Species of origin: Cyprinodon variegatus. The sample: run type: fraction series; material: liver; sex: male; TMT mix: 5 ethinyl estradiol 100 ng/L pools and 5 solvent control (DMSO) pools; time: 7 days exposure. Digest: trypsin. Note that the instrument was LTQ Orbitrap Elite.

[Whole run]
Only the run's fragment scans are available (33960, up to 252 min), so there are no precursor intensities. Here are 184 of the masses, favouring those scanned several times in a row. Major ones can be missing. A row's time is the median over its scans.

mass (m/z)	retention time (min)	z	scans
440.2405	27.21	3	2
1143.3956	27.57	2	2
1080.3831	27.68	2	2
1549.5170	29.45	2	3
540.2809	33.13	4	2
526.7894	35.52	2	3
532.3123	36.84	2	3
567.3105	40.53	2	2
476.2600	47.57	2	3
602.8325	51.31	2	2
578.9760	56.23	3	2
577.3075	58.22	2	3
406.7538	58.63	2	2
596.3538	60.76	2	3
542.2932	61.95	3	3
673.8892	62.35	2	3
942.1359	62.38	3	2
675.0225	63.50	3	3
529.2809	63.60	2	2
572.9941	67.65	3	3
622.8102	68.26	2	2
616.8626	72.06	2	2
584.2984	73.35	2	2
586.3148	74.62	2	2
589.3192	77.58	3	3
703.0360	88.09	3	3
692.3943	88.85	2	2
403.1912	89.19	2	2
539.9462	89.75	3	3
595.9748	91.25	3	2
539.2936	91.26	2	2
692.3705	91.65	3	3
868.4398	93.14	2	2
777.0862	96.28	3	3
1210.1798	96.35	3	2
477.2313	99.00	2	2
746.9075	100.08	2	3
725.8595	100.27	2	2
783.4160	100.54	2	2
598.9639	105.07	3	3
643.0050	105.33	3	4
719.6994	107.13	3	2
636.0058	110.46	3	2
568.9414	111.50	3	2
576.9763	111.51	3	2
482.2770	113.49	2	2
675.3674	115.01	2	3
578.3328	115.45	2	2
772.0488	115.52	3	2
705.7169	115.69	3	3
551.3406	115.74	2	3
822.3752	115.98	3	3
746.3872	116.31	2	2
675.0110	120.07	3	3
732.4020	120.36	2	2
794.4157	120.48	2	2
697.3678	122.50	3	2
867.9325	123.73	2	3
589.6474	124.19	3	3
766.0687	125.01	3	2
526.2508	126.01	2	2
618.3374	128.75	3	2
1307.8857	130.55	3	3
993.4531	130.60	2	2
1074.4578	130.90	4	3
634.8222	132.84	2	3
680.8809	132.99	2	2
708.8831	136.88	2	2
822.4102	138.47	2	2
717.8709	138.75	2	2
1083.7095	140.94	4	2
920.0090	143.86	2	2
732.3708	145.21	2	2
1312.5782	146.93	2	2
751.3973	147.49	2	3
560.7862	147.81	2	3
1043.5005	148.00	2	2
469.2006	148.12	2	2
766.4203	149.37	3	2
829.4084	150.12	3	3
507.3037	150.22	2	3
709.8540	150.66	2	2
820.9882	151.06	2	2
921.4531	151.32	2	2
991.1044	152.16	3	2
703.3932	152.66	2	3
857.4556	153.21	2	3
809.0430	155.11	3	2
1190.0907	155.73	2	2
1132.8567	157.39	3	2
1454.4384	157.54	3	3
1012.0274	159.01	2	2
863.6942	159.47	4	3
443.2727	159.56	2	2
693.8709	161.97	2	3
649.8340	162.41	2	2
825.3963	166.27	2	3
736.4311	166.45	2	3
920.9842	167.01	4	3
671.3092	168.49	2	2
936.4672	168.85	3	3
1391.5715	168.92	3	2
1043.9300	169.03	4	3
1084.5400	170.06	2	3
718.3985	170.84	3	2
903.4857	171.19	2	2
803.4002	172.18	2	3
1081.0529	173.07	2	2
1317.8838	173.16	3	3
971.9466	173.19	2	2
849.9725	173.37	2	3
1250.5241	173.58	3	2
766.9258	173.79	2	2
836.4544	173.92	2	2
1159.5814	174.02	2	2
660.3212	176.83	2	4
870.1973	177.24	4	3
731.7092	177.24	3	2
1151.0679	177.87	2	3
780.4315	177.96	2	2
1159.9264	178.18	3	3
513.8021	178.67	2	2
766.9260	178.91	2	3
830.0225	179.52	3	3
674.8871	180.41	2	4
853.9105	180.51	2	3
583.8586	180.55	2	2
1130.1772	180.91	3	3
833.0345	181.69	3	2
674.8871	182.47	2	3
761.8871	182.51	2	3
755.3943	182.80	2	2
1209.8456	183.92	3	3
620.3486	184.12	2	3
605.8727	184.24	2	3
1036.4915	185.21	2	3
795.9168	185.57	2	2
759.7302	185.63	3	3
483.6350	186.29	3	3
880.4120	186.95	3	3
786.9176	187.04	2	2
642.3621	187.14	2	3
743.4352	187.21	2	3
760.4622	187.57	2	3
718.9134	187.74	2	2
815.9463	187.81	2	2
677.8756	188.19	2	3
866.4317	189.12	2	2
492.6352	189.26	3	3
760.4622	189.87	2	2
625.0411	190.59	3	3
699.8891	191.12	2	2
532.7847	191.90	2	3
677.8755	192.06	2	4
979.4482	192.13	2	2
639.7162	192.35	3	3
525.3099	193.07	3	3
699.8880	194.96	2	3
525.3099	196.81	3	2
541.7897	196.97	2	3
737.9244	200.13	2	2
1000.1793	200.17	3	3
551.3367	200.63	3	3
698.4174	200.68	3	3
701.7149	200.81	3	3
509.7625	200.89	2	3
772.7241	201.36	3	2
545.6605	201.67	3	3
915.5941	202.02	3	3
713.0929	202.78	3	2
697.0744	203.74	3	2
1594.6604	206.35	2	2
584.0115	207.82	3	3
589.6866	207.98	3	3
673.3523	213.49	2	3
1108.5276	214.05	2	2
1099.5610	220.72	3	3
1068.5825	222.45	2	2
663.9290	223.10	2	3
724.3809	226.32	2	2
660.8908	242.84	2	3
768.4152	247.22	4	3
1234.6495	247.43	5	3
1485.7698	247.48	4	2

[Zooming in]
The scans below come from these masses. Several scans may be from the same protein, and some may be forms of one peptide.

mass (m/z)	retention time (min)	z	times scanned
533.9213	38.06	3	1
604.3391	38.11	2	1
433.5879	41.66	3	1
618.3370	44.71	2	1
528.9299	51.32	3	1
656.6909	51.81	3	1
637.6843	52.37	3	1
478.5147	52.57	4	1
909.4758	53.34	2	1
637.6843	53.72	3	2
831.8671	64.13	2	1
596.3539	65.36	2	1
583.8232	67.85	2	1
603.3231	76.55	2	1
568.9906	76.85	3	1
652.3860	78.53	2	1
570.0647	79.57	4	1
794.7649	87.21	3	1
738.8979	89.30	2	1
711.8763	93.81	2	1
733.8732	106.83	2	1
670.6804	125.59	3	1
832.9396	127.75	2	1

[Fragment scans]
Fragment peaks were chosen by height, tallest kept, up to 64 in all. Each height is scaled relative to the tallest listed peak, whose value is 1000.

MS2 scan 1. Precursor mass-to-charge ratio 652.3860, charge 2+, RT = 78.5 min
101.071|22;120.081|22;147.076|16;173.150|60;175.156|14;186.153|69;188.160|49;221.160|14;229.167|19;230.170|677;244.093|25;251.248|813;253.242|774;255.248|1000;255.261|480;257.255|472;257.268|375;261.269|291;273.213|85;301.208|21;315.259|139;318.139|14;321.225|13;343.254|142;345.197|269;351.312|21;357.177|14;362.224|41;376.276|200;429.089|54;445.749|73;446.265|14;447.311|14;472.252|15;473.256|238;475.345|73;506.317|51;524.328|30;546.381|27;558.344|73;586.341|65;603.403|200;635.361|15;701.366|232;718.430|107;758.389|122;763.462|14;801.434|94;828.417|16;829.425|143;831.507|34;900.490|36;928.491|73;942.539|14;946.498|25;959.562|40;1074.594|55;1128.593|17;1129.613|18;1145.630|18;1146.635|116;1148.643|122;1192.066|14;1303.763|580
Assigned peaks:
* 230.17 = whole tag
* 1303.76 = parent
* 345.20 = b1
* 473.26 = b2
* 701.37 = b4
* 376.28 = y1
* 603.40 = y4
* 829.43 = b6
* 758.39 = b5
* 718.43 = y5
* 801.43 = a6
* 475.35 = y2
* 558.34 = a3
* 928.49 = b7
* 586.34 = b3
* 831.51 = y6
* 546.38 = y3
* 244.09 = internal-DGA
* 101.07 = imm(Q)
* 942.54 = y7-NH3
* 357.18 = internal-QID
Interpretation: [TMT6plex]-DQIDGAVK[TMT6plex] (confident)
From: Bifunctional glutamate/proline--tRNA ligase (A0A3Q2GC26)

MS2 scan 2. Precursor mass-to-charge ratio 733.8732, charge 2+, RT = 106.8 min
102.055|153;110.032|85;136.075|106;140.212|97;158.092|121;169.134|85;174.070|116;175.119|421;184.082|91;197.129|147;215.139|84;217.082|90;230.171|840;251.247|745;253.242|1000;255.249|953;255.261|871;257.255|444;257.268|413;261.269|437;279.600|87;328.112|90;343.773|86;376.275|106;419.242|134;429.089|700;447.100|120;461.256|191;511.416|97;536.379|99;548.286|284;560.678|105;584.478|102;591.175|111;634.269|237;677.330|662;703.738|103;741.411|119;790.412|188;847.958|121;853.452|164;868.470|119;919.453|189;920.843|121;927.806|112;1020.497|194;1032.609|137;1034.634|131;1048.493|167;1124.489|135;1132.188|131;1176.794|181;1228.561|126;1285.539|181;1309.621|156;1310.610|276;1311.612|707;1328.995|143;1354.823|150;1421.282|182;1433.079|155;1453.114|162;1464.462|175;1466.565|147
Assigned peaks:
* 230.17 = whole tag
* 677.33 = b5
* 175.12 = y1
* 548.29 = b4
* 1020.50 = a8
* 461.26 = b3
* 919.45 = b7
* 790.41 = b6
* 1048.49 = b8
* 102.06 = imm(E)
* 419.24 = y3
* 158.09 = y1-NH3
Interpretation: [TMT6plex]-SSGSELEEIMR (confident)
From: Epidermal growth factor receptor kinase substrate 8-like protein 1 (A0A3Q2DGX3)

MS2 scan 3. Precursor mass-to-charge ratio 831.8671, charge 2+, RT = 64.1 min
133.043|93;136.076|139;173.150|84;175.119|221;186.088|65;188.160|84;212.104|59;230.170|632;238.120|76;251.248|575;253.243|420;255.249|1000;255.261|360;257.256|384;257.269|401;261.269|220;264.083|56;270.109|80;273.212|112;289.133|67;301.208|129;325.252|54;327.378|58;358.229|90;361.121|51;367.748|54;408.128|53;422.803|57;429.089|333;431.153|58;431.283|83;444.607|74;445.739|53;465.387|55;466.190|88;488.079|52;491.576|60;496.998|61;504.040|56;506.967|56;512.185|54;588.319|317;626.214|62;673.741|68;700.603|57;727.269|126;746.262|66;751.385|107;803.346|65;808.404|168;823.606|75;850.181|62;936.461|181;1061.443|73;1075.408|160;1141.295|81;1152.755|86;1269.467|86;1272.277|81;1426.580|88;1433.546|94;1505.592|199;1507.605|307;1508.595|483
Assigned peaks:
* 230.17 = whole tag
* 588.32 = b4
* 175.12 = y1
* 936.46 = b7
* 808.40 = b6
* 1075.41 = y8
* 136.08 = imm(Y)
* 301.21 = b1
* 727.27 = y5
* 273.21 = a1
* 751.39 = b5
* 133.04 = imm(C(cam))
* 358.23 = b2
* 466.19 = y3
* 431.28 = a3
* 289.13 = y2-NH3
Interpretation: [TMT6plex]-AGTEYGQTC[Carbamidomethyl]C[Carbamidomethyl]MR (confident)
From: Bifunctional glutamate/proline--tRNA ligase (A0A3Q2GC26)

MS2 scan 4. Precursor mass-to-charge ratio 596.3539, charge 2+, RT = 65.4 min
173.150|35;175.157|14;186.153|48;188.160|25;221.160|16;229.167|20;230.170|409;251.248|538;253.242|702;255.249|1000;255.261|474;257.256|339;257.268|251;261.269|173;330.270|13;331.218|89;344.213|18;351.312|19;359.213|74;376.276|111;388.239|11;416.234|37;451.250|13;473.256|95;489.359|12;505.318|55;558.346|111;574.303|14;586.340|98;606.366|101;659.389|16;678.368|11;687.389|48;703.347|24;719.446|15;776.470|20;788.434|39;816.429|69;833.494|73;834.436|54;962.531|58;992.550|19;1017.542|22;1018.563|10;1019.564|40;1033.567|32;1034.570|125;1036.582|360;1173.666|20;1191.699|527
Assigned peaks:
* 1191.70 = parent
* 230.17 = whole tag
* 558.35 = a4
* 376.28 = y1
* 606.37 = y3
* 586.34 = b4
* 473.26 = b3
* 331.22 = a1
* 359.21 = b1
* 833.49 = y6
* 816.43 = b6
* 505.32 = y2
* 687.39 = b5
* 788.43 = a6
* 416.23 = b2
* 776.47 = y5
* 659.39 = a5
* 719.45 = y4
* 388.24 = a2
Interpretation: [TMT6plex]-EGGITEK[TMT6plex] (fairly confident)
From: Triosephosphate isomerase (A0A3Q2DJX4)

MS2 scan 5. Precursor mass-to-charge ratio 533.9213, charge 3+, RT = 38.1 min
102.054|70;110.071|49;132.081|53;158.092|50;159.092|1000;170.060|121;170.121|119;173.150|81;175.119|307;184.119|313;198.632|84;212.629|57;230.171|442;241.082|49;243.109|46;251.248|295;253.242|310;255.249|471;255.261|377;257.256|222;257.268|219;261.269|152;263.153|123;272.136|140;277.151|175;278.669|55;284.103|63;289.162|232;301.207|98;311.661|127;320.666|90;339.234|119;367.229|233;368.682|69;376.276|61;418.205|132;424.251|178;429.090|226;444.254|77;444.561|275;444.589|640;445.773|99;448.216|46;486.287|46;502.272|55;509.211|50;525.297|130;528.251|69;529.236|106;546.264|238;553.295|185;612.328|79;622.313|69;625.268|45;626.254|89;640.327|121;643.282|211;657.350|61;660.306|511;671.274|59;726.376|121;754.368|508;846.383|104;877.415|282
Assigned peaks:
* 159.09 = imm(W)
* 660.31 = y5
* 754.37 = b5
* 230.17 = whole tag
* 184.12 = b1^2
* 175.12 = y1
* 546.26 = y4
* 367.23 = b1
* 289.16 = y2
* 643.28 = y5-NH3
* 553.30 = b3
* 424.25 = b2
* 277.15 = b3^2
* 272.14 = y2-NH3
* 418.21 = y3
* 525.30 = a3
* 311.66 = b4-H2O^2
* 726.38 = a5
* 640.33 = b4
* 339.23 = a1
* 529.24 = y4-NH3
* 846.38 = y6
* 320.67 = b4^2
* 612.33 = a4
* 102.05 = imm(E)
* 528.25 = parent-NH3^3
* 622.31 = b4-H2O
* 368.68 = b5-H2O^2
* 212.63 = b2^2
* 158.09 = y1-NH3
* 110.07 = imm(H)
* 243.11 = internal-NQ
Interpretation: [TMT6plex]-HGESNWNQENR (confident)
From: a variant or close relative of Phosphoglycerate mutase (A0A3Q2FZI5)

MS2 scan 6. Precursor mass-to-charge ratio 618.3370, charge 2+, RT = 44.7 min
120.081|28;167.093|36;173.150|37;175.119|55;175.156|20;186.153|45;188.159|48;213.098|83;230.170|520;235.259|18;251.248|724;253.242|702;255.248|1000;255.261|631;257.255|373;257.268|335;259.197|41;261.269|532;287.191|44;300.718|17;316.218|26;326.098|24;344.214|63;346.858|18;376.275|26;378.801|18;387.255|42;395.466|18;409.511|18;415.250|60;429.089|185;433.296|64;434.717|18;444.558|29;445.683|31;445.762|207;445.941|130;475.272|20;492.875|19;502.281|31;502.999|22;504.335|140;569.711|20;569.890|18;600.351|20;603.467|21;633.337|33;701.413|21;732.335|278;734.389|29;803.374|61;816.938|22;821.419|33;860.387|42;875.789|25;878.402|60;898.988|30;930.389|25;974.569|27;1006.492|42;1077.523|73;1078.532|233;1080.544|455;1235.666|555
Assigned peaks:
* 1235.67 = parent
* 230.17 = whole tag
* 732.34 = b6
* 504.34 = y3
* 433.30 = y2
* 344.21 = b2
* 803.37 = b7
* 415.25 = b3
* 287.19 = b1
* 387.26 = a3
* 860.39 = b8
* 259.20 = a1
* 821.42 = y6
* 502.28 = b4
* 734.39 = y5
* 376.28 = y1
* 316.22 = a2
Interpretation: [TMT6plex]-GGASDDAGK[TMT6plex] (fairly confident)
From: Adaptor related protein complex 2 subunit mu 1a (A0A3Q2EHQ2)

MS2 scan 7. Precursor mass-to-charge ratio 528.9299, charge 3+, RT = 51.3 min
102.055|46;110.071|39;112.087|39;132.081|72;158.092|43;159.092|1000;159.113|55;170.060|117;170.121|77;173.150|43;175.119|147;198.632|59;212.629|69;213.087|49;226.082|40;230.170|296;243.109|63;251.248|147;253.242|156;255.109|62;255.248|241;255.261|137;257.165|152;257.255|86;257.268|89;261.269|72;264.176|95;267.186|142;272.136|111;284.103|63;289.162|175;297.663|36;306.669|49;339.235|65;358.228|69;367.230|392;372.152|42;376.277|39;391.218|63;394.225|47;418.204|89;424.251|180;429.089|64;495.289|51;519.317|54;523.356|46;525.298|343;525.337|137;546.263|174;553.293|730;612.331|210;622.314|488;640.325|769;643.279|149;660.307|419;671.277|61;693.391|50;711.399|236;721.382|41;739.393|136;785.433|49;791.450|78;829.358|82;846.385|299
Assigned peaks:
* 159.09 = imm(W)
* 640.33 = b4
* 553.29 = b3
* 622.31 = b4-H2O
* 660.31 = y5
* 367.23 = b1
* 525.30 = a3
* 846.39 = y6
* 230.17 = whole tag
* 711.40 = a5
* 612.33 = a4
* 424.25 = b2
* 289.16 = y2
* 546.26 = y4
* 643.28 = y5-NH3
* 175.12 = y1
* 739.39 = b5
* 272.14 = y2-NH3
* 418.20 = y3
* 829.36 = y6-NH3
* 212.63 = b2^2
* 339.24 = a1
* 243.11 = internal-NQ
* 102.06 = imm(E)
* 158.09 = y1-NH3
* 372.15 = internal-NQE
* 721.38 = b5-H2O
* 112.09 = imm(R-NH3)
* 110.07 = imm(H)
Interpretation: [TMT6plex]-HGESVWNQENR (confident)
From: Phosphoglycerate mutase (A0A3Q2FZI5)

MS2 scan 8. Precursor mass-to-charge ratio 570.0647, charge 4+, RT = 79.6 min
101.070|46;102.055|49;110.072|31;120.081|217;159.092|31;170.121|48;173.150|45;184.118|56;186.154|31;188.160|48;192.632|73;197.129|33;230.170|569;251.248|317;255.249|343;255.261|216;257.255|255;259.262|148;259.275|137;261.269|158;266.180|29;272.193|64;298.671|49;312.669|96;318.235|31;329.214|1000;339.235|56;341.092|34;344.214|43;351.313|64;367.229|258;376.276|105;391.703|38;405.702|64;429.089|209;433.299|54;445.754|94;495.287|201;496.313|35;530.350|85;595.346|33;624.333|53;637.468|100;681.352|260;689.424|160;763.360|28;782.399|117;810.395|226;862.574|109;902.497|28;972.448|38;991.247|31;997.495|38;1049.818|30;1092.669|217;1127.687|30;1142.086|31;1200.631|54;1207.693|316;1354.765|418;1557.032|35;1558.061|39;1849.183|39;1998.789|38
Assigned peaks:
* 230.17 = whole tag
* 1354.77 = y7
* 1207.69 = y6
* 681.35 = b4
* 367.23 = b1
* 810.40 = b5
* 120.08 = imm(F)
* 1092.67 = y5
* 495.29 = b2
* 782.40 = a5
* 862.57 = y3
* 376.28 = y1
* 312.67 = b3^2
* 405.70 = b5^2
* 184.12 = b1^2
* 339.24 = a1
* 624.33 = b3
* 102.06 = imm(E)
* 101.07 = imm(Q)
* 496.31 = y4^2
* 595.35 = y6-H2O^2
* 110.07 = imm(H)
Interpretation: [TMT6plex]-HQEGEIFDTEK[TMT6plex]EK[TMT6plex] (confident)
From: Large ribosomal subunit protein eL6 (A0A3Q2EC37)

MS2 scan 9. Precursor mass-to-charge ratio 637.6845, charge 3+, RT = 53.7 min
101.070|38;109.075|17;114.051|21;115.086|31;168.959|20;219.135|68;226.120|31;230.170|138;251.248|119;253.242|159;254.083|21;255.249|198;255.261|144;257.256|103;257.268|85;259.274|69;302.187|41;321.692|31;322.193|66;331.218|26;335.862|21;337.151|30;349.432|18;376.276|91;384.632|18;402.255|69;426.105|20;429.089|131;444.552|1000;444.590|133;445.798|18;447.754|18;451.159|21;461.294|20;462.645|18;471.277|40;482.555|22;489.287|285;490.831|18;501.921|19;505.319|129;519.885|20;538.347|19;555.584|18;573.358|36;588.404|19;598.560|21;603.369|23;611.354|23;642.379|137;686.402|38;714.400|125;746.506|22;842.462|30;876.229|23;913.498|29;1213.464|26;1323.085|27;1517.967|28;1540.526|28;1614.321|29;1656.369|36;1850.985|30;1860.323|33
Assigned peaks:
* 489.29 = b3
* 230.17 = whole tag
* 642.38 = y3
* 505.32 = y2
* 714.40 = b5
* 376.28 = y1
* 402.26 = b2
* 471.28 = b3-H2O
* 686.40 = a5
* 101.07 = imm(Q)
* 321.69 = y3^2
* 842.46 = b6
* 913.50 = b7
* 331.22 = b1
* 461.29 = a3
Interpretation: [TMT6plex]-TASPQQAQEVHEK[TMT6plex] (confident)
From: Triosephosphate isomerase (A0A3Q2DJX4)

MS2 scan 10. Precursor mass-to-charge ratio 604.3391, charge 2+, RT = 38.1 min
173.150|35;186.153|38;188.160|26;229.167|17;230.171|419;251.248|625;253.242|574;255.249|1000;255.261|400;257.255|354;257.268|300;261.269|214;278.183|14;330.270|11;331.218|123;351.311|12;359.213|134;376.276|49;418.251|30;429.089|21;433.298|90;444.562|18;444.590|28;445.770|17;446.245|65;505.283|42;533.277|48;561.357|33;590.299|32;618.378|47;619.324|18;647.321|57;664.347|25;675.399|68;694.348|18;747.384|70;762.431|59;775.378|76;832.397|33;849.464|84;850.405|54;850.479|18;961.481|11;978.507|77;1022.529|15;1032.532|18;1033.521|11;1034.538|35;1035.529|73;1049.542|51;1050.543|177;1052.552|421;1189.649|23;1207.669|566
Assigned peaks:
* 1207.67 = parent
* 230.17 = whole tag
* 359.21 = b1
* 331.22 = a1
* 433.30 = y2
* 849.46 = y7
* 775.38 = b6
* 747.38 = a6
* 675.40 = y5
* 446.25 = b2
* 762.43 = y6
* 647.32 = b5
* 376.28 = y1
* 533.28 = b3
* 618.38 = y4
* 505.28 = a3
* 561.36 = y3
* 832.40 = b7
* 590.30 = b4
* 418.25 = a2
* 619.32 = a5
Interpretation: [TMT6plex]-ESSGGQGK[TMT6plex] (confident)
From: Bifunctional glutamate/proline--tRNA ligase (A0A3Q2GC26)

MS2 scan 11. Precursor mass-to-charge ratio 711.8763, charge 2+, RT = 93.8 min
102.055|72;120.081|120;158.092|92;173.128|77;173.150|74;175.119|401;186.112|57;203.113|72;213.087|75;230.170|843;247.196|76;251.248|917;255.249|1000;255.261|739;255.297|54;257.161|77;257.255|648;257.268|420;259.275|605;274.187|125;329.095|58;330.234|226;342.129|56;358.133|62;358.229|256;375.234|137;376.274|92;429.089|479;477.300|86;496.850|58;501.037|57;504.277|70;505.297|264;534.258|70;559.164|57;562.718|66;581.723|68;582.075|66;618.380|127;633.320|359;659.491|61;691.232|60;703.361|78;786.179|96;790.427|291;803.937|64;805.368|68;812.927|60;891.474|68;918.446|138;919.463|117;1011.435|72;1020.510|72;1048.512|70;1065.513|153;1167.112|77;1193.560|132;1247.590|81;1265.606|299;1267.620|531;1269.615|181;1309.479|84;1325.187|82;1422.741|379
Assigned peaks:
* 230.17 = whole tag
* 175.12 = y1
* 1422.74 = parent
* 633.32 = y5
* 790.43 = b5
* 505.30 = b2
* 358.23 = b1
* 330.23 = a1
* 1065.51 = y9
* 918.45 = y8
* 375.23 = y3
* 618.38 = b3
* 274.19 = y2
* 120.08 = imm(F)
* 919.46 = b6
* 158.09 = y1-NH3
* 477.30 = a2
* 703.36 = parent-NH3^2
* 257.16 = y2-NH3
* 102.06 = imm(E)
* 504.28 = y4
* 1048.51 = b7
* 805.37 = y7
* 891.47 = a6
Interpretation: [TMT6plex]-QFLGDEETVR (confident)
From: Phosphoglycerate mutase (A0A3Q2FZI5)

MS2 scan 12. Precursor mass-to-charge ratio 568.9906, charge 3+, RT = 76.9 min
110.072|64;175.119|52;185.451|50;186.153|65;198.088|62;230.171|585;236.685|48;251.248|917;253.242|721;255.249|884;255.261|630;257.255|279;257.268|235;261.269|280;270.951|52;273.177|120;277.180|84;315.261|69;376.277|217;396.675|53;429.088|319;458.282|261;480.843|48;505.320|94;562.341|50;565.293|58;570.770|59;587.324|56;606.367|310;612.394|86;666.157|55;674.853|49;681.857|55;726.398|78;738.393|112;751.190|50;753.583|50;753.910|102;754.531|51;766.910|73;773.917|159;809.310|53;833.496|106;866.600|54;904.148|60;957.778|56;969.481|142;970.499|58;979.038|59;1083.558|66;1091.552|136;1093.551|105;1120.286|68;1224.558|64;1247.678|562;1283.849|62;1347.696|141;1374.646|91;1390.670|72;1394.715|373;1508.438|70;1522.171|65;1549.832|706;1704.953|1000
Relative to scan 4, this peptide measures about 513.26 Da heavier. Shared peaks include scan 4's y1, y2, y3 and y6.
Assigned peaks:
* 1704.95 = parent
* 230.17 = whole tag
* 1247.68 = y9
* 606.37 = y3
* 458.28 = b2
* 376.28 = y1
* 969.48 = b7-NH3
* 833.50 = y6
* 505.32 = y2
* 726.40 = b4-NH3
* 315.26 = a1
* 587.32 = b3
* 681.86 = y10^2
Interpretation: [TMT6plex]-LDEREGGITEK[TMT6plex] (confident)
From: Triosephosphate isomerase (A0A3Q2DJX4)

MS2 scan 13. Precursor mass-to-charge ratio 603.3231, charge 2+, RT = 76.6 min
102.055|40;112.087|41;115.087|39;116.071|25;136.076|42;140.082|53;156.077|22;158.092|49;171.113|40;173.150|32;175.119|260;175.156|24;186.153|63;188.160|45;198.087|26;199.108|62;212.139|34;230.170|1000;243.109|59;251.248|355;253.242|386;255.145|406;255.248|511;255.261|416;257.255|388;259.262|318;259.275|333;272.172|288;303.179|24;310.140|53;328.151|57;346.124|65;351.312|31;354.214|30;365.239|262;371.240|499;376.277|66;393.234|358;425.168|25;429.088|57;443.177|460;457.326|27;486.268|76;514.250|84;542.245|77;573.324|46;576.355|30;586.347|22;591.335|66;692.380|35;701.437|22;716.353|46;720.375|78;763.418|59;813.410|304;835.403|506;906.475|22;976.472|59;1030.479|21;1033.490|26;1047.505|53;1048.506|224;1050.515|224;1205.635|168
Assigned peaks:
* 230.17 = whole tag
* 835.40 = b5
* 371.24 = y3
* 443.18 = internal-PTED
* 255.15 = y2-NH3
* 393.23 = b1
* 813.41 = y7
* 272.17 = y2
* 365.24 = a1
* 175.12 = y1
* 1205.64 = parent
* 720.38 = b4
* 542.25 = internal-PTEDV
* 486.27 = y4
* 591.34 = b3
* 346.12 = internal-TED
* 328.15 = internal-PTE
* 310.14 = internal-PTE-H2O
* 158.09 = y1-NH3
* 716.35 = y6
* 573.32 = b3-H2O
* 136.08 = imm(Y)
* 112.09 = imm(R-NH3)
* 102.06 = imm(E)
* 692.38 = a4
* 354.21 = y3-NH3
Interpretation: [TMT6plex]-YPTEDVPR (confident)
From: Large ribosomal subunit protein eL6 (A0A3Q2EC37)

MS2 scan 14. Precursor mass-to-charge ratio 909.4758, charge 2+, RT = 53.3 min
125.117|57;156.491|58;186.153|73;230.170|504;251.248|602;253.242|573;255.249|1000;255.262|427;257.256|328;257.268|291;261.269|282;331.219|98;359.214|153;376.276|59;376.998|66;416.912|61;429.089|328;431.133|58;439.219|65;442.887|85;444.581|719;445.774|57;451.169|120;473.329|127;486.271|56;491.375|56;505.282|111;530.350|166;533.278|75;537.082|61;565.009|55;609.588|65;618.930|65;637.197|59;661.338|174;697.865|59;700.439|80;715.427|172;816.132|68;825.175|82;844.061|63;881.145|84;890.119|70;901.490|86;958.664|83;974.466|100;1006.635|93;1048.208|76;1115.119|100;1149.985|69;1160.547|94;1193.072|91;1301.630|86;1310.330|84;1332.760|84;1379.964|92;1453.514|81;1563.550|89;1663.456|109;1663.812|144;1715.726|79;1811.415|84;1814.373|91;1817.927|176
Assigned peaks:
* 230.17 = whole tag
* 661.34 = b5
* 715.43 = y5
* 530.35 = y3
* 359.21 = b1
* 473.33 = y2
* 505.28 = a3
* 974.47 = b10
* 331.22 = a1
* 1160.55 = b12
* 901.49 = y7
* 533.28 = b3
* 376.28 = y1
Interpretation: [TMT6plex]-ESSAGAGGAGEGQGPK[TMT6plex] (fairly confident)
From: Bifunctional glutamate/proline--tRNA ligase (A0A3Q2GC26)

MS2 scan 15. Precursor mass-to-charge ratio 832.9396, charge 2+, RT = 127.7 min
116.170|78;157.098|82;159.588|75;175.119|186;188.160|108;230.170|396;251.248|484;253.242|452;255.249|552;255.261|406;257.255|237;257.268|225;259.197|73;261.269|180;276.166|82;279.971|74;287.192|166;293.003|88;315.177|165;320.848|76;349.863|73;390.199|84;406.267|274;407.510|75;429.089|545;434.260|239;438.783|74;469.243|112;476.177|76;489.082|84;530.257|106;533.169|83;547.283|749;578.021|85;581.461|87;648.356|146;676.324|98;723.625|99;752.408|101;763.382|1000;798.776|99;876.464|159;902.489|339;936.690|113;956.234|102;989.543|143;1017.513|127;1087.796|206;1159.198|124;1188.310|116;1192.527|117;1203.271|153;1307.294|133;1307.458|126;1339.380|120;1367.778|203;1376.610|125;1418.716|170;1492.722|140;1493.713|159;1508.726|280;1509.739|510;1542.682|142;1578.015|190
Assigned peaks:
* 763.38 = b5
* 547.28 = y5
* 230.17 = whole tag
* 902.49 = y8
* 406.27 = a2
* 434.26 = b2
* 175.12 = y1
* 287.19 = b1
* 876.46 = b6
* 648.36 = b4
* 989.54 = b7
* 1017.51 = y9
* 530.26 = y5-NH3
* 676.32 = y6
* 276.17 = y2
* 259.20 = a1
Interpretation: [TMT6plex]-GFVDDIIEPSSTR (confident)
From: Propionyl-CoA carboxylase beta chain, mitochondrial (A0A3Q2DBE6)

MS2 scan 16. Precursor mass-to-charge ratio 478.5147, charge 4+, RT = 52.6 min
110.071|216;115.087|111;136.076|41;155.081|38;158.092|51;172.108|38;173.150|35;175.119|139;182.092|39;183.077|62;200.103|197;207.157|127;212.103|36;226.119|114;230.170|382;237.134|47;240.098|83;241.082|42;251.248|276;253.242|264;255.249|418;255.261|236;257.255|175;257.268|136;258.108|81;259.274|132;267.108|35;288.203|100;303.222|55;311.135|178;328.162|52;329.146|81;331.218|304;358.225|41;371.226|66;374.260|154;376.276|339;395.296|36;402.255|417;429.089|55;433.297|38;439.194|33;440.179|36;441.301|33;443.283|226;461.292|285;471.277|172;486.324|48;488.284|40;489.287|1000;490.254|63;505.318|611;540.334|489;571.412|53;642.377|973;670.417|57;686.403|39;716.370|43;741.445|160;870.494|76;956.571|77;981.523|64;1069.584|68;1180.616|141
Same neutral mass as scan 9, at another charge. The peaks in common include scan 9's b1, b2, b3, y1, y2 and y3.
Assigned peaks:
* 489.29 = b3
* 642.38 = y3
* 505.32 = y2
* 402.26 = b2
* 230.17 = whole tag
* 376.28 = y1
* 331.22 = b1
* 461.29 = a3
* 110.07 = imm(H)
* 200.10 = internal-QA
* 311.14 = internal-AQE-H2O
* 471.28 = b3-H2O
* 741.45 = y4
* 374.26 = a2
* 1180.62 = y8-NH3
* 226.12 = internal-PQ
* 240.10 = internal-QE-H2O
* 258.11 = internal-QE
* 329.15 = internal-AQE
* 870.49 = y5
* 1069.58 = y7
* 371.23 = y4^2
* 981.52 = y6-NH3
* 303.22 = a1
* 328.16 = internal-QQA
* 237.13 = internal-VH
* 172.11 = internal-QA-CO
* 267.11 = internal-HE
Interpretation: [TMT6plex]-TASPQQAQEVHEK[TMT6plex] (confident)
From: Triosephosphate isomerase (A0A3Q2DJX4)

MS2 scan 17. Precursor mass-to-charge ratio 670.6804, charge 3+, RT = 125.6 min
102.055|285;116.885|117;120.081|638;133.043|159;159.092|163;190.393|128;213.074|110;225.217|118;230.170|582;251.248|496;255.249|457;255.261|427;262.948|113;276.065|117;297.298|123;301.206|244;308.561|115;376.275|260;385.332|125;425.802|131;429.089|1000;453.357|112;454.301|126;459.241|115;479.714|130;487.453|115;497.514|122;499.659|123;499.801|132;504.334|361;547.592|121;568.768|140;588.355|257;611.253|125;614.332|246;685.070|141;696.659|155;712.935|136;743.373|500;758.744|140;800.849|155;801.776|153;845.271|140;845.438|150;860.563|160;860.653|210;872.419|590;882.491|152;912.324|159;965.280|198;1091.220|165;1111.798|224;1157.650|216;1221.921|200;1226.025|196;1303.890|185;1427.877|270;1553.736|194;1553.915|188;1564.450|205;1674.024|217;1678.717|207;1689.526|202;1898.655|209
Assigned peaks:
* 120.08 = imm(F)
* 872.42 = b6
* 230.17 = whole tag
* 743.37 = b5
* 504.33 = y2
* 102.06 = imm(E)
* 376.28 = y1
* 614.33 = b4
* 301.21 = b1
* 133.04 = imm(C(cam))
Interpretation: [TMT6plex]-APSEEEFVDC[Carbamidomethyl]LQK[TMT6plex] (confident)
From: Epidermal growth factor receptor kinase substrate 8-like protein 1 (A0A3Q2DGX3)

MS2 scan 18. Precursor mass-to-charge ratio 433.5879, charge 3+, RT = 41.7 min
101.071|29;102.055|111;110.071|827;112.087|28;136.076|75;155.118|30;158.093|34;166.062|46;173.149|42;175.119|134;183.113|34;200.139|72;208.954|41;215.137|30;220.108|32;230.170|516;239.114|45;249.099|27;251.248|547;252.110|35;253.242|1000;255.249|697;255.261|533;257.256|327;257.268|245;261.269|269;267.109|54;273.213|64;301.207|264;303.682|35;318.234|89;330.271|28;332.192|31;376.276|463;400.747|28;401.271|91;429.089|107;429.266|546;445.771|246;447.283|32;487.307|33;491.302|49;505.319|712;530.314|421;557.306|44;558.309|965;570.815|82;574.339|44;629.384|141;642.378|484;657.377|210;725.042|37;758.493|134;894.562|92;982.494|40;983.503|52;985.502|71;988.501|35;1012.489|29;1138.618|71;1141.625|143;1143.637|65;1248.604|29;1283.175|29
Against scan 16, the neutral mass is about 612.29 Da lighter. The peaks in common include that scan's y1, y2 and y3.
Assigned peaks:
* 558.31 = b3
* 110.07 = imm(H)
* 505.32 = y2
* 429.27 = b2
* 230.17 = whole tag
* 642.38 = y3
* 376.28 = y1
* 530.31 = a3
* 301.21 = b1
* 657.38 = b4
* 629.38 = a4
* 102.06 = imm(E)
* 401.27 = a2
* 273.21 = a1
* 267.11 = internal-HE
* 239.11 = internal-HE-CO
* 487.31 = y2-H2O
* 101.07 = imm(Q)
* 249.10 = internal-HE-H2O
Interpretation: [TMT6plex]-AQEVHEK[TMT6plex] (confident)
From: Triosephosphate isomerase (A0A3Q2DJX4)

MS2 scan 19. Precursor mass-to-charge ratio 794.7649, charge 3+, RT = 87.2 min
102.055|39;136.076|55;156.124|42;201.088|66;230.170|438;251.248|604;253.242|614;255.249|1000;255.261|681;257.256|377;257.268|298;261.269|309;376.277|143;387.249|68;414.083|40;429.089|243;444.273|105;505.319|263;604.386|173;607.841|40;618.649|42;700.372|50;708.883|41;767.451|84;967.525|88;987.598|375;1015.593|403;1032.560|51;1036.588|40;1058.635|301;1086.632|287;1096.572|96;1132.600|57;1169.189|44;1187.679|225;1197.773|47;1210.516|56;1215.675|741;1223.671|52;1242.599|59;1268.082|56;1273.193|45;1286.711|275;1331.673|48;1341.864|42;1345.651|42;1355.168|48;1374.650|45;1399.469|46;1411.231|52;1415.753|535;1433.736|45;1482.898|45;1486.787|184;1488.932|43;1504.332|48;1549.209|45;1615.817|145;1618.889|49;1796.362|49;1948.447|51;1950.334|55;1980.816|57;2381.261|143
Assigned peaks:
* 1215.68 = b7
* 1415.75 = b9
* 230.17 = whole tag
* 1015.59 = b5
* 987.60 = a5
* 1058.64 = a6
* 1086.63 = b6
* 1286.71 = b8
* 505.32 = y2
* 1187.68 = a7
* 1486.79 = b10
* 604.39 = y3
* 1615.82 = b11
* 376.28 = y1
* 444.27 = b4^2
* 1096.57 = y7
* 967.53 = y6
* 767.45 = y4
* 387.25 = b3^2
* 136.08 = imm(Y)
* 102.06 = imm(E)
Interpretation: [TMT6plex]-GK[TMT6plex]ENQAEAEAEYVEK[TMT6plex] (confident)
From: Propionyl-CoA carboxylase beta chain, mitochondrial (A0A3Q2DBE6)

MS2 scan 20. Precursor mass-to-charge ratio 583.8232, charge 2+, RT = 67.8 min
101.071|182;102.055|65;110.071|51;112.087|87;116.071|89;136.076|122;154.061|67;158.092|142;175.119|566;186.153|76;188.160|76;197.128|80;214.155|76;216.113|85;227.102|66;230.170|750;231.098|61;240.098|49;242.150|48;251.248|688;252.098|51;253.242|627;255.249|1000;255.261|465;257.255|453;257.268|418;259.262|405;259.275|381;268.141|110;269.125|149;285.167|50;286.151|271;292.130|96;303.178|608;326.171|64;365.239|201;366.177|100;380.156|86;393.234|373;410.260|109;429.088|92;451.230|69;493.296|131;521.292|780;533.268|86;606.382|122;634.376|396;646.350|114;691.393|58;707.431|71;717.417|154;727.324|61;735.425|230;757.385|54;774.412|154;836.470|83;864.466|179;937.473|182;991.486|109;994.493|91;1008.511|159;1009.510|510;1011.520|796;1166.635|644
Assigned peaks:
* 521.29 = b2
* 230.17 = whole tag
* 1166.64 = parent
* 303.18 = y2
* 175.12 = y1
* 634.38 = b3
* 393.23 = b1
* 286.15 = y2-NH3
* 735.43 = b4
* 365.24 = a1
* 101.07 = imm(Q)
* 864.47 = b5
* 774.41 = y6
* 717.42 = b4-H2O
* 158.09 = y1-NH3
* 493.30 = a2
* 136.08 = imm(Y)
* 606.38 = a3
* 646.35 = y5
* 112.09 = imm(R-NH3)
* 533.27 = y4
* 836.47 = a5
* 707.43 = a4
* 102.06 = imm(E)
* 757.39 = y6-NH3
* 285.17 = y2-H2O
Interpretation: [TMT6plex]-YQLTEQR (confident)
From: Large ribosomal subunit protein eL6 (A0A3Q2EC37)

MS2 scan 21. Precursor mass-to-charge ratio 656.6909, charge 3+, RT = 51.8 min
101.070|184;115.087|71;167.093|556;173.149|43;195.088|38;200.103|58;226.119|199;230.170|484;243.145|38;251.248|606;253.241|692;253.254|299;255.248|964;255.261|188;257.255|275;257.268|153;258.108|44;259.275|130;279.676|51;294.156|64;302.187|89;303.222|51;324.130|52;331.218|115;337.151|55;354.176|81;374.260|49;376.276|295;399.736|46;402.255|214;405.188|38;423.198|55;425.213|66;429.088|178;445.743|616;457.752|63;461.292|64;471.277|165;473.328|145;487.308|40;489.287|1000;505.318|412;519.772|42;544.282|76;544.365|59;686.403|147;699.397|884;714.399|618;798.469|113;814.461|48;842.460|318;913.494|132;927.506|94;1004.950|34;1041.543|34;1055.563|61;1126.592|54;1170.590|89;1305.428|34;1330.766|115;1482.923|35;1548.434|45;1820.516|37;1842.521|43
Compared with scan 9, this peptide measures about 57.02 Da heavier. Recurring here: that scan's b1, b2, b3, b5, b6, b7, y1 and y2. Moved by the same mass: that scan's y3 to 699.40.
Assigned peaks:
* 489.29 = b3
* 699.40 = y3
* 714.40 = b5
* 230.17 = whole tag
* 505.32 = y2
* 842.46 = b6
* 376.28 = y1
* 402.26 = b2
* 226.12 = internal-PQ
* 101.07 = imm(Q)
* 471.28 = b3-H2O
* 686.40 = a5
* 913.49 = b7
* 331.22 = b1
* 798.47 = y4
* 927.51 = y5
* 1170.59 = b9
* 354.18 = internal-PQQ
* 425.21 = internal-PQQA
* 294.16 = internal-VH[Carbamidomethyl]
* 461.29 = a3
* 1055.56 = y6
* 200.10 = internal-QA
* 423.20 = internal-EVH[Carbamidomethyl]
* 1126.59 = y7
* 324.13 = internal-H[Carbamidomethyl]E
* 303.22 = a1
* 374.26 = a2
* 814.46 = a6
* 399.74 = y4^2
* 258.11 = internal-QE
* 519.77 = y6-NH3^2
* 487.31 = y2-H2O
* 405.19 = internal-EVH[Carbamidomethyl]-H2O
* 1041.54 = b8
Interpretation: [TMT6plex]-TASPQQAQEVH[Carbamidomethyl]EK[TMT6plex] (leaning)
From: Triosephosphate isomerase (A0A3Q2DJX4), if the peptide is right

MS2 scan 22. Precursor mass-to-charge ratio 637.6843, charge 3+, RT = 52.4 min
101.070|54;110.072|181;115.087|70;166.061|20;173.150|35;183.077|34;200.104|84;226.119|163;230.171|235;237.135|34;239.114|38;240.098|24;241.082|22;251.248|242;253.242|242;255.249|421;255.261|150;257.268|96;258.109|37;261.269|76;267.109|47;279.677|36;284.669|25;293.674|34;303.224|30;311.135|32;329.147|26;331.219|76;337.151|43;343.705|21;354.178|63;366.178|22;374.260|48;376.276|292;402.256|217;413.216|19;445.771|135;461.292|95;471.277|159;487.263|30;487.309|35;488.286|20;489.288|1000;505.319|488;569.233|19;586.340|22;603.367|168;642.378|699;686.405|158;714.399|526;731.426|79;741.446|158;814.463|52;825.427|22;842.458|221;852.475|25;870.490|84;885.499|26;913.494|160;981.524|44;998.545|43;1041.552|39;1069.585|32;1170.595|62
Same precursor as scan 9. The peaks in common include that scan's b2, b3, b5, b6, b7, y1, y2 and y3.
Assigned peaks:
* 489.29 = b3
* 642.38 = y3
* 714.40 = b5
* 505.32 = y2
* 376.28 = y1
* 230.17 = whole tag
* 842.46 = b6
* 402.26 = b2
* 110.07 = imm(H)
* 226.12 = internal-PQ
* 913.49 = b7
* 471.28 = b3-H2O
* 686.41 = a5
* 741.45 = y4
* 461.29 = a3
* 200.10 = internal-QA
* 870.49 = y5
* 331.22 = b1
* 354.18 = internal-PQQ
* 1170.60 = b9
* 101.07 = imm(Q)
* 814.46 = a6
* 374.26 = a2
* 267.11 = internal-HE
* 981.52 = y6-NH3
* 998.55 = y6
* 1041.55 = b8
* 239.11 = internal-HE-CO
* 258.11 = internal-QE
* 487.31 = y2-H2O
* 237.14 = internal-VH
* 1069.59 = y7
* 311.14 = internal-AQE-H2O
* 303.22 = a1
* 329.15 = internal-AQE
* 885.50 = a7
* 852.48 = y5-H2O
* 240.10 = internal-QE-H2O
* 366.18 = internal-EVH
* 825.43 = b6-NH3
* 586.34 = b4
Interpretation: [TMT6plex]-TASPQQAQEVHEK[TMT6plex] (confident)
From: Triosephosphate isomerase (A0A3Q2DJX4)

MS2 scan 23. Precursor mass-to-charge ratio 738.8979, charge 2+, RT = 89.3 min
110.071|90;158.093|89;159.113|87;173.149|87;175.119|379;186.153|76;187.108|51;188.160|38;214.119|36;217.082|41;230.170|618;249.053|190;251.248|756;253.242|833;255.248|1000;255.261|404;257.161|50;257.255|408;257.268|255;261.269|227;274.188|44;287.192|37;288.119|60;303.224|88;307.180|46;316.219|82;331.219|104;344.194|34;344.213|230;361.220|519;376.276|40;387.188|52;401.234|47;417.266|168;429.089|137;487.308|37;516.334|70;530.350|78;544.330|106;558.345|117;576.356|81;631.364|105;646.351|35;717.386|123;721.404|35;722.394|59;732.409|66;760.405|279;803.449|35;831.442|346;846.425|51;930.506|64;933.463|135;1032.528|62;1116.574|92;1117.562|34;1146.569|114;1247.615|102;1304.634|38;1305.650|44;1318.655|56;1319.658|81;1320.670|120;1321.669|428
Assigned peaks:
* 230.17 = whole tag
* 361.22 = y3
* 175.12 = y1
* 831.44 = b6
* 760.41 = b5
* 417.27 = a2
* 933.46 = y9
* 717.39 = y7
* 1146.57 = y11
* 544.33 = b3
* 631.36 = b4
* 331.22 = b1
* 1116.57 = b9
* 158.09 = y1-NH3
* 303.22 = a1
* 516.33 = a3
* 732.41 = a5
* 930.51 = b7
* 1032.53 = y10
* 288.12 = internal-SEA
* 387.19 = internal-VSEA
* 846.43 = y8
* 257.16 = y2-NH3
* 274.19 = y2
* 646.35 = y6
* 803.45 = a6
* 344.19 = y3-NH3
Interpretation: [TMT6plex]-TNVSEAVAN[Deamidated]SVR (confident)
From: Triosephosphate isomerase (A0A3Q2DJX4)

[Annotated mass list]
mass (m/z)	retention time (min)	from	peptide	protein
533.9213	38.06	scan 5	[TMT6plex]-HGESNWNQENR	a variant or close relative of Phosphoglycerate mutase (A0A3Q2FZI5)
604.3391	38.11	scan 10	[TMT6plex]-ESSGGQGK[TMT6plex]	Bifunctional glutamate/proline--tRNA ligase (A0A3Q2GC26)
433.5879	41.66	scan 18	[TMT6plex]-AQEVHEK[TMT6plex]	Triosephosphate isomerase (A0A3Q2DJX4)
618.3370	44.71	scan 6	[TMT6plex]-GGASDDAGK[TMT6plex]	Adaptor related protein complex 2 subunit mu 1a (A0A3Q2EHQ2)
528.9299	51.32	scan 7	[TMT6plex]-HGESVWNQENR	Phosphoglycerate mutase (A0A3Q2FZI5)
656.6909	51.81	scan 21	[TMT6plex]-TASPQQAQEVH[Carbamidomethyl]EK[TMT6plex] (uncertain)	Triosephosphate isomerase (A0A3Q2DJX4), if the peptide is right
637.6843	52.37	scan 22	[TMT6plex]-TASPQQAQEVHEK[TMT6plex]	Triosephosphate isomerase (A0A3Q2DJX4)
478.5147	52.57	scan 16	[TMT6plex]-TASPQQAQEVHEK[TMT6plex]	Triosephosphate isomerase (A0A3Q2DJX4)
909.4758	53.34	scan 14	[TMT6plex]-ESSAGAGGAGEGQGPK[TMT6plex]	Bifunctional glutamate/proline--tRNA ligase (A0A3Q2GC26)
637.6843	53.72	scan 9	[TMT6plex]-TASPQQAQEVHEK[TMT6plex]	Triosephosphate isomerase (A0A3Q2DJX4)
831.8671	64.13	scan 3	[TMT6plex]-AGTEYGQTC[Carbamidomethyl]C[Carbamidomethyl]MR	Bifunctional glutamate/proline--tRNA ligase (A0A3Q2GC26)
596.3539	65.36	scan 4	[TMT6plex]-EGGITEK[TMT6plex]	Triosephosphate isomerase (A0A3Q2DJX4)
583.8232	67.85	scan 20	[TMT6plex]-YQLTEQR	Large ribosomal subunit protein eL6 (A0A3Q2EC37)
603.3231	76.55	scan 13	[TMT6plex]-YPTEDVPR	Large ribosomal subunit protein eL6 (A0A3Q2EC37)
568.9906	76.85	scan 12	[TMT6plex]-LDEREGGITEK[TMT6plex]	Triosephosphate isomerase (A0A3Q2DJX4)
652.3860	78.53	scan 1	[TMT6plex]-DQIDGAVK[TMT6plex]	Bifunctional glutamate/proline--tRNA ligase (A0A3Q2GC26)
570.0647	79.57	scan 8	[TMT6plex]-HQEGEIFDTEK[TMT6plex]EK[TMT6plex]	Large ribosomal subunit protein eL6 (A0A3Q2EC37)
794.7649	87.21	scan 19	[TMT6plex]-GK[TMT6plex]ENQAEAEAEYVEK[TMT6plex]	Propionyl-CoA carboxylase beta chain, mitochondrial (A0A3Q2DBE6)
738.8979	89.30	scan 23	[TMT6plex]-TNVSEAVAN[Deamidated]SVR	Triosephosphate isomerase (A0A3Q2DJX4)
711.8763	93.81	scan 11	[TMT6plex]-QFLGDEETVR	Phosphoglycerate mutase (A0A3Q2FZI5)
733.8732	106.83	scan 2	[TMT6plex]-SSGSELEEIMR	Epidermal growth factor receptor kinase substrate 8-like protein 1 (A0A3Q2DGX3)
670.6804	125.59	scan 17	[TMT6plex]-APSEEEFVDC[Carbamidomethyl]LQK[TMT6plex]	Epidermal growth factor receptor kinase substrate 8-like protein 1 (A0A3Q2DGX3)
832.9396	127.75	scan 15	[TMT6plex]-GFVDDIIEPSSTR	Propionyl-CoA carboxylase beta chain, mitochondrial (A0A3Q2DBE6)

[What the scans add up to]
- Scans 1, 3, 10 and 14: 4 peptides of Bifunctional glutamate/proline--tRNA ligase (A0A3Q2GC26). These scans cover residues 307-318, 896-903 and 1040-1063 of its 1566 residues.
- Scans 2 and 17: 2 peptides of Epidermal growth factor receptor kinase substrate 8-like protein 1 (A0A3Q2DGX3). These scans cover residues 315-327 and 791-801 of its 825 residues.
- Scans 4, 9, 12, 16, 18, 22 and 23: 5 peptides of Triosephosphate isomerase (A0A3Q2DJX4). These scans cover residues 130-140, 174-186 and 193-204 of its 247 residues. Scan 21 may belong here too.
- Scans 5, 7 and 11: 3 peptides of Phosphoglycerate mutase (A0A3Q2FZI5) or of its close relatives.
- Scans 8, 13 and 20: 3 peptides of Large ribosomal subunit protein eL6 (A0A3Q2EC37). These scans cover residues 87-94 and 198-217 of its 259 residues.
- Scans 15 and 19: 2 peptides of Propionyl-CoA carboxylase beta chain, mitochondrial (A0A3Q2DBE6). These scans cover residues 496-510 and 521-533 of its 560 residues.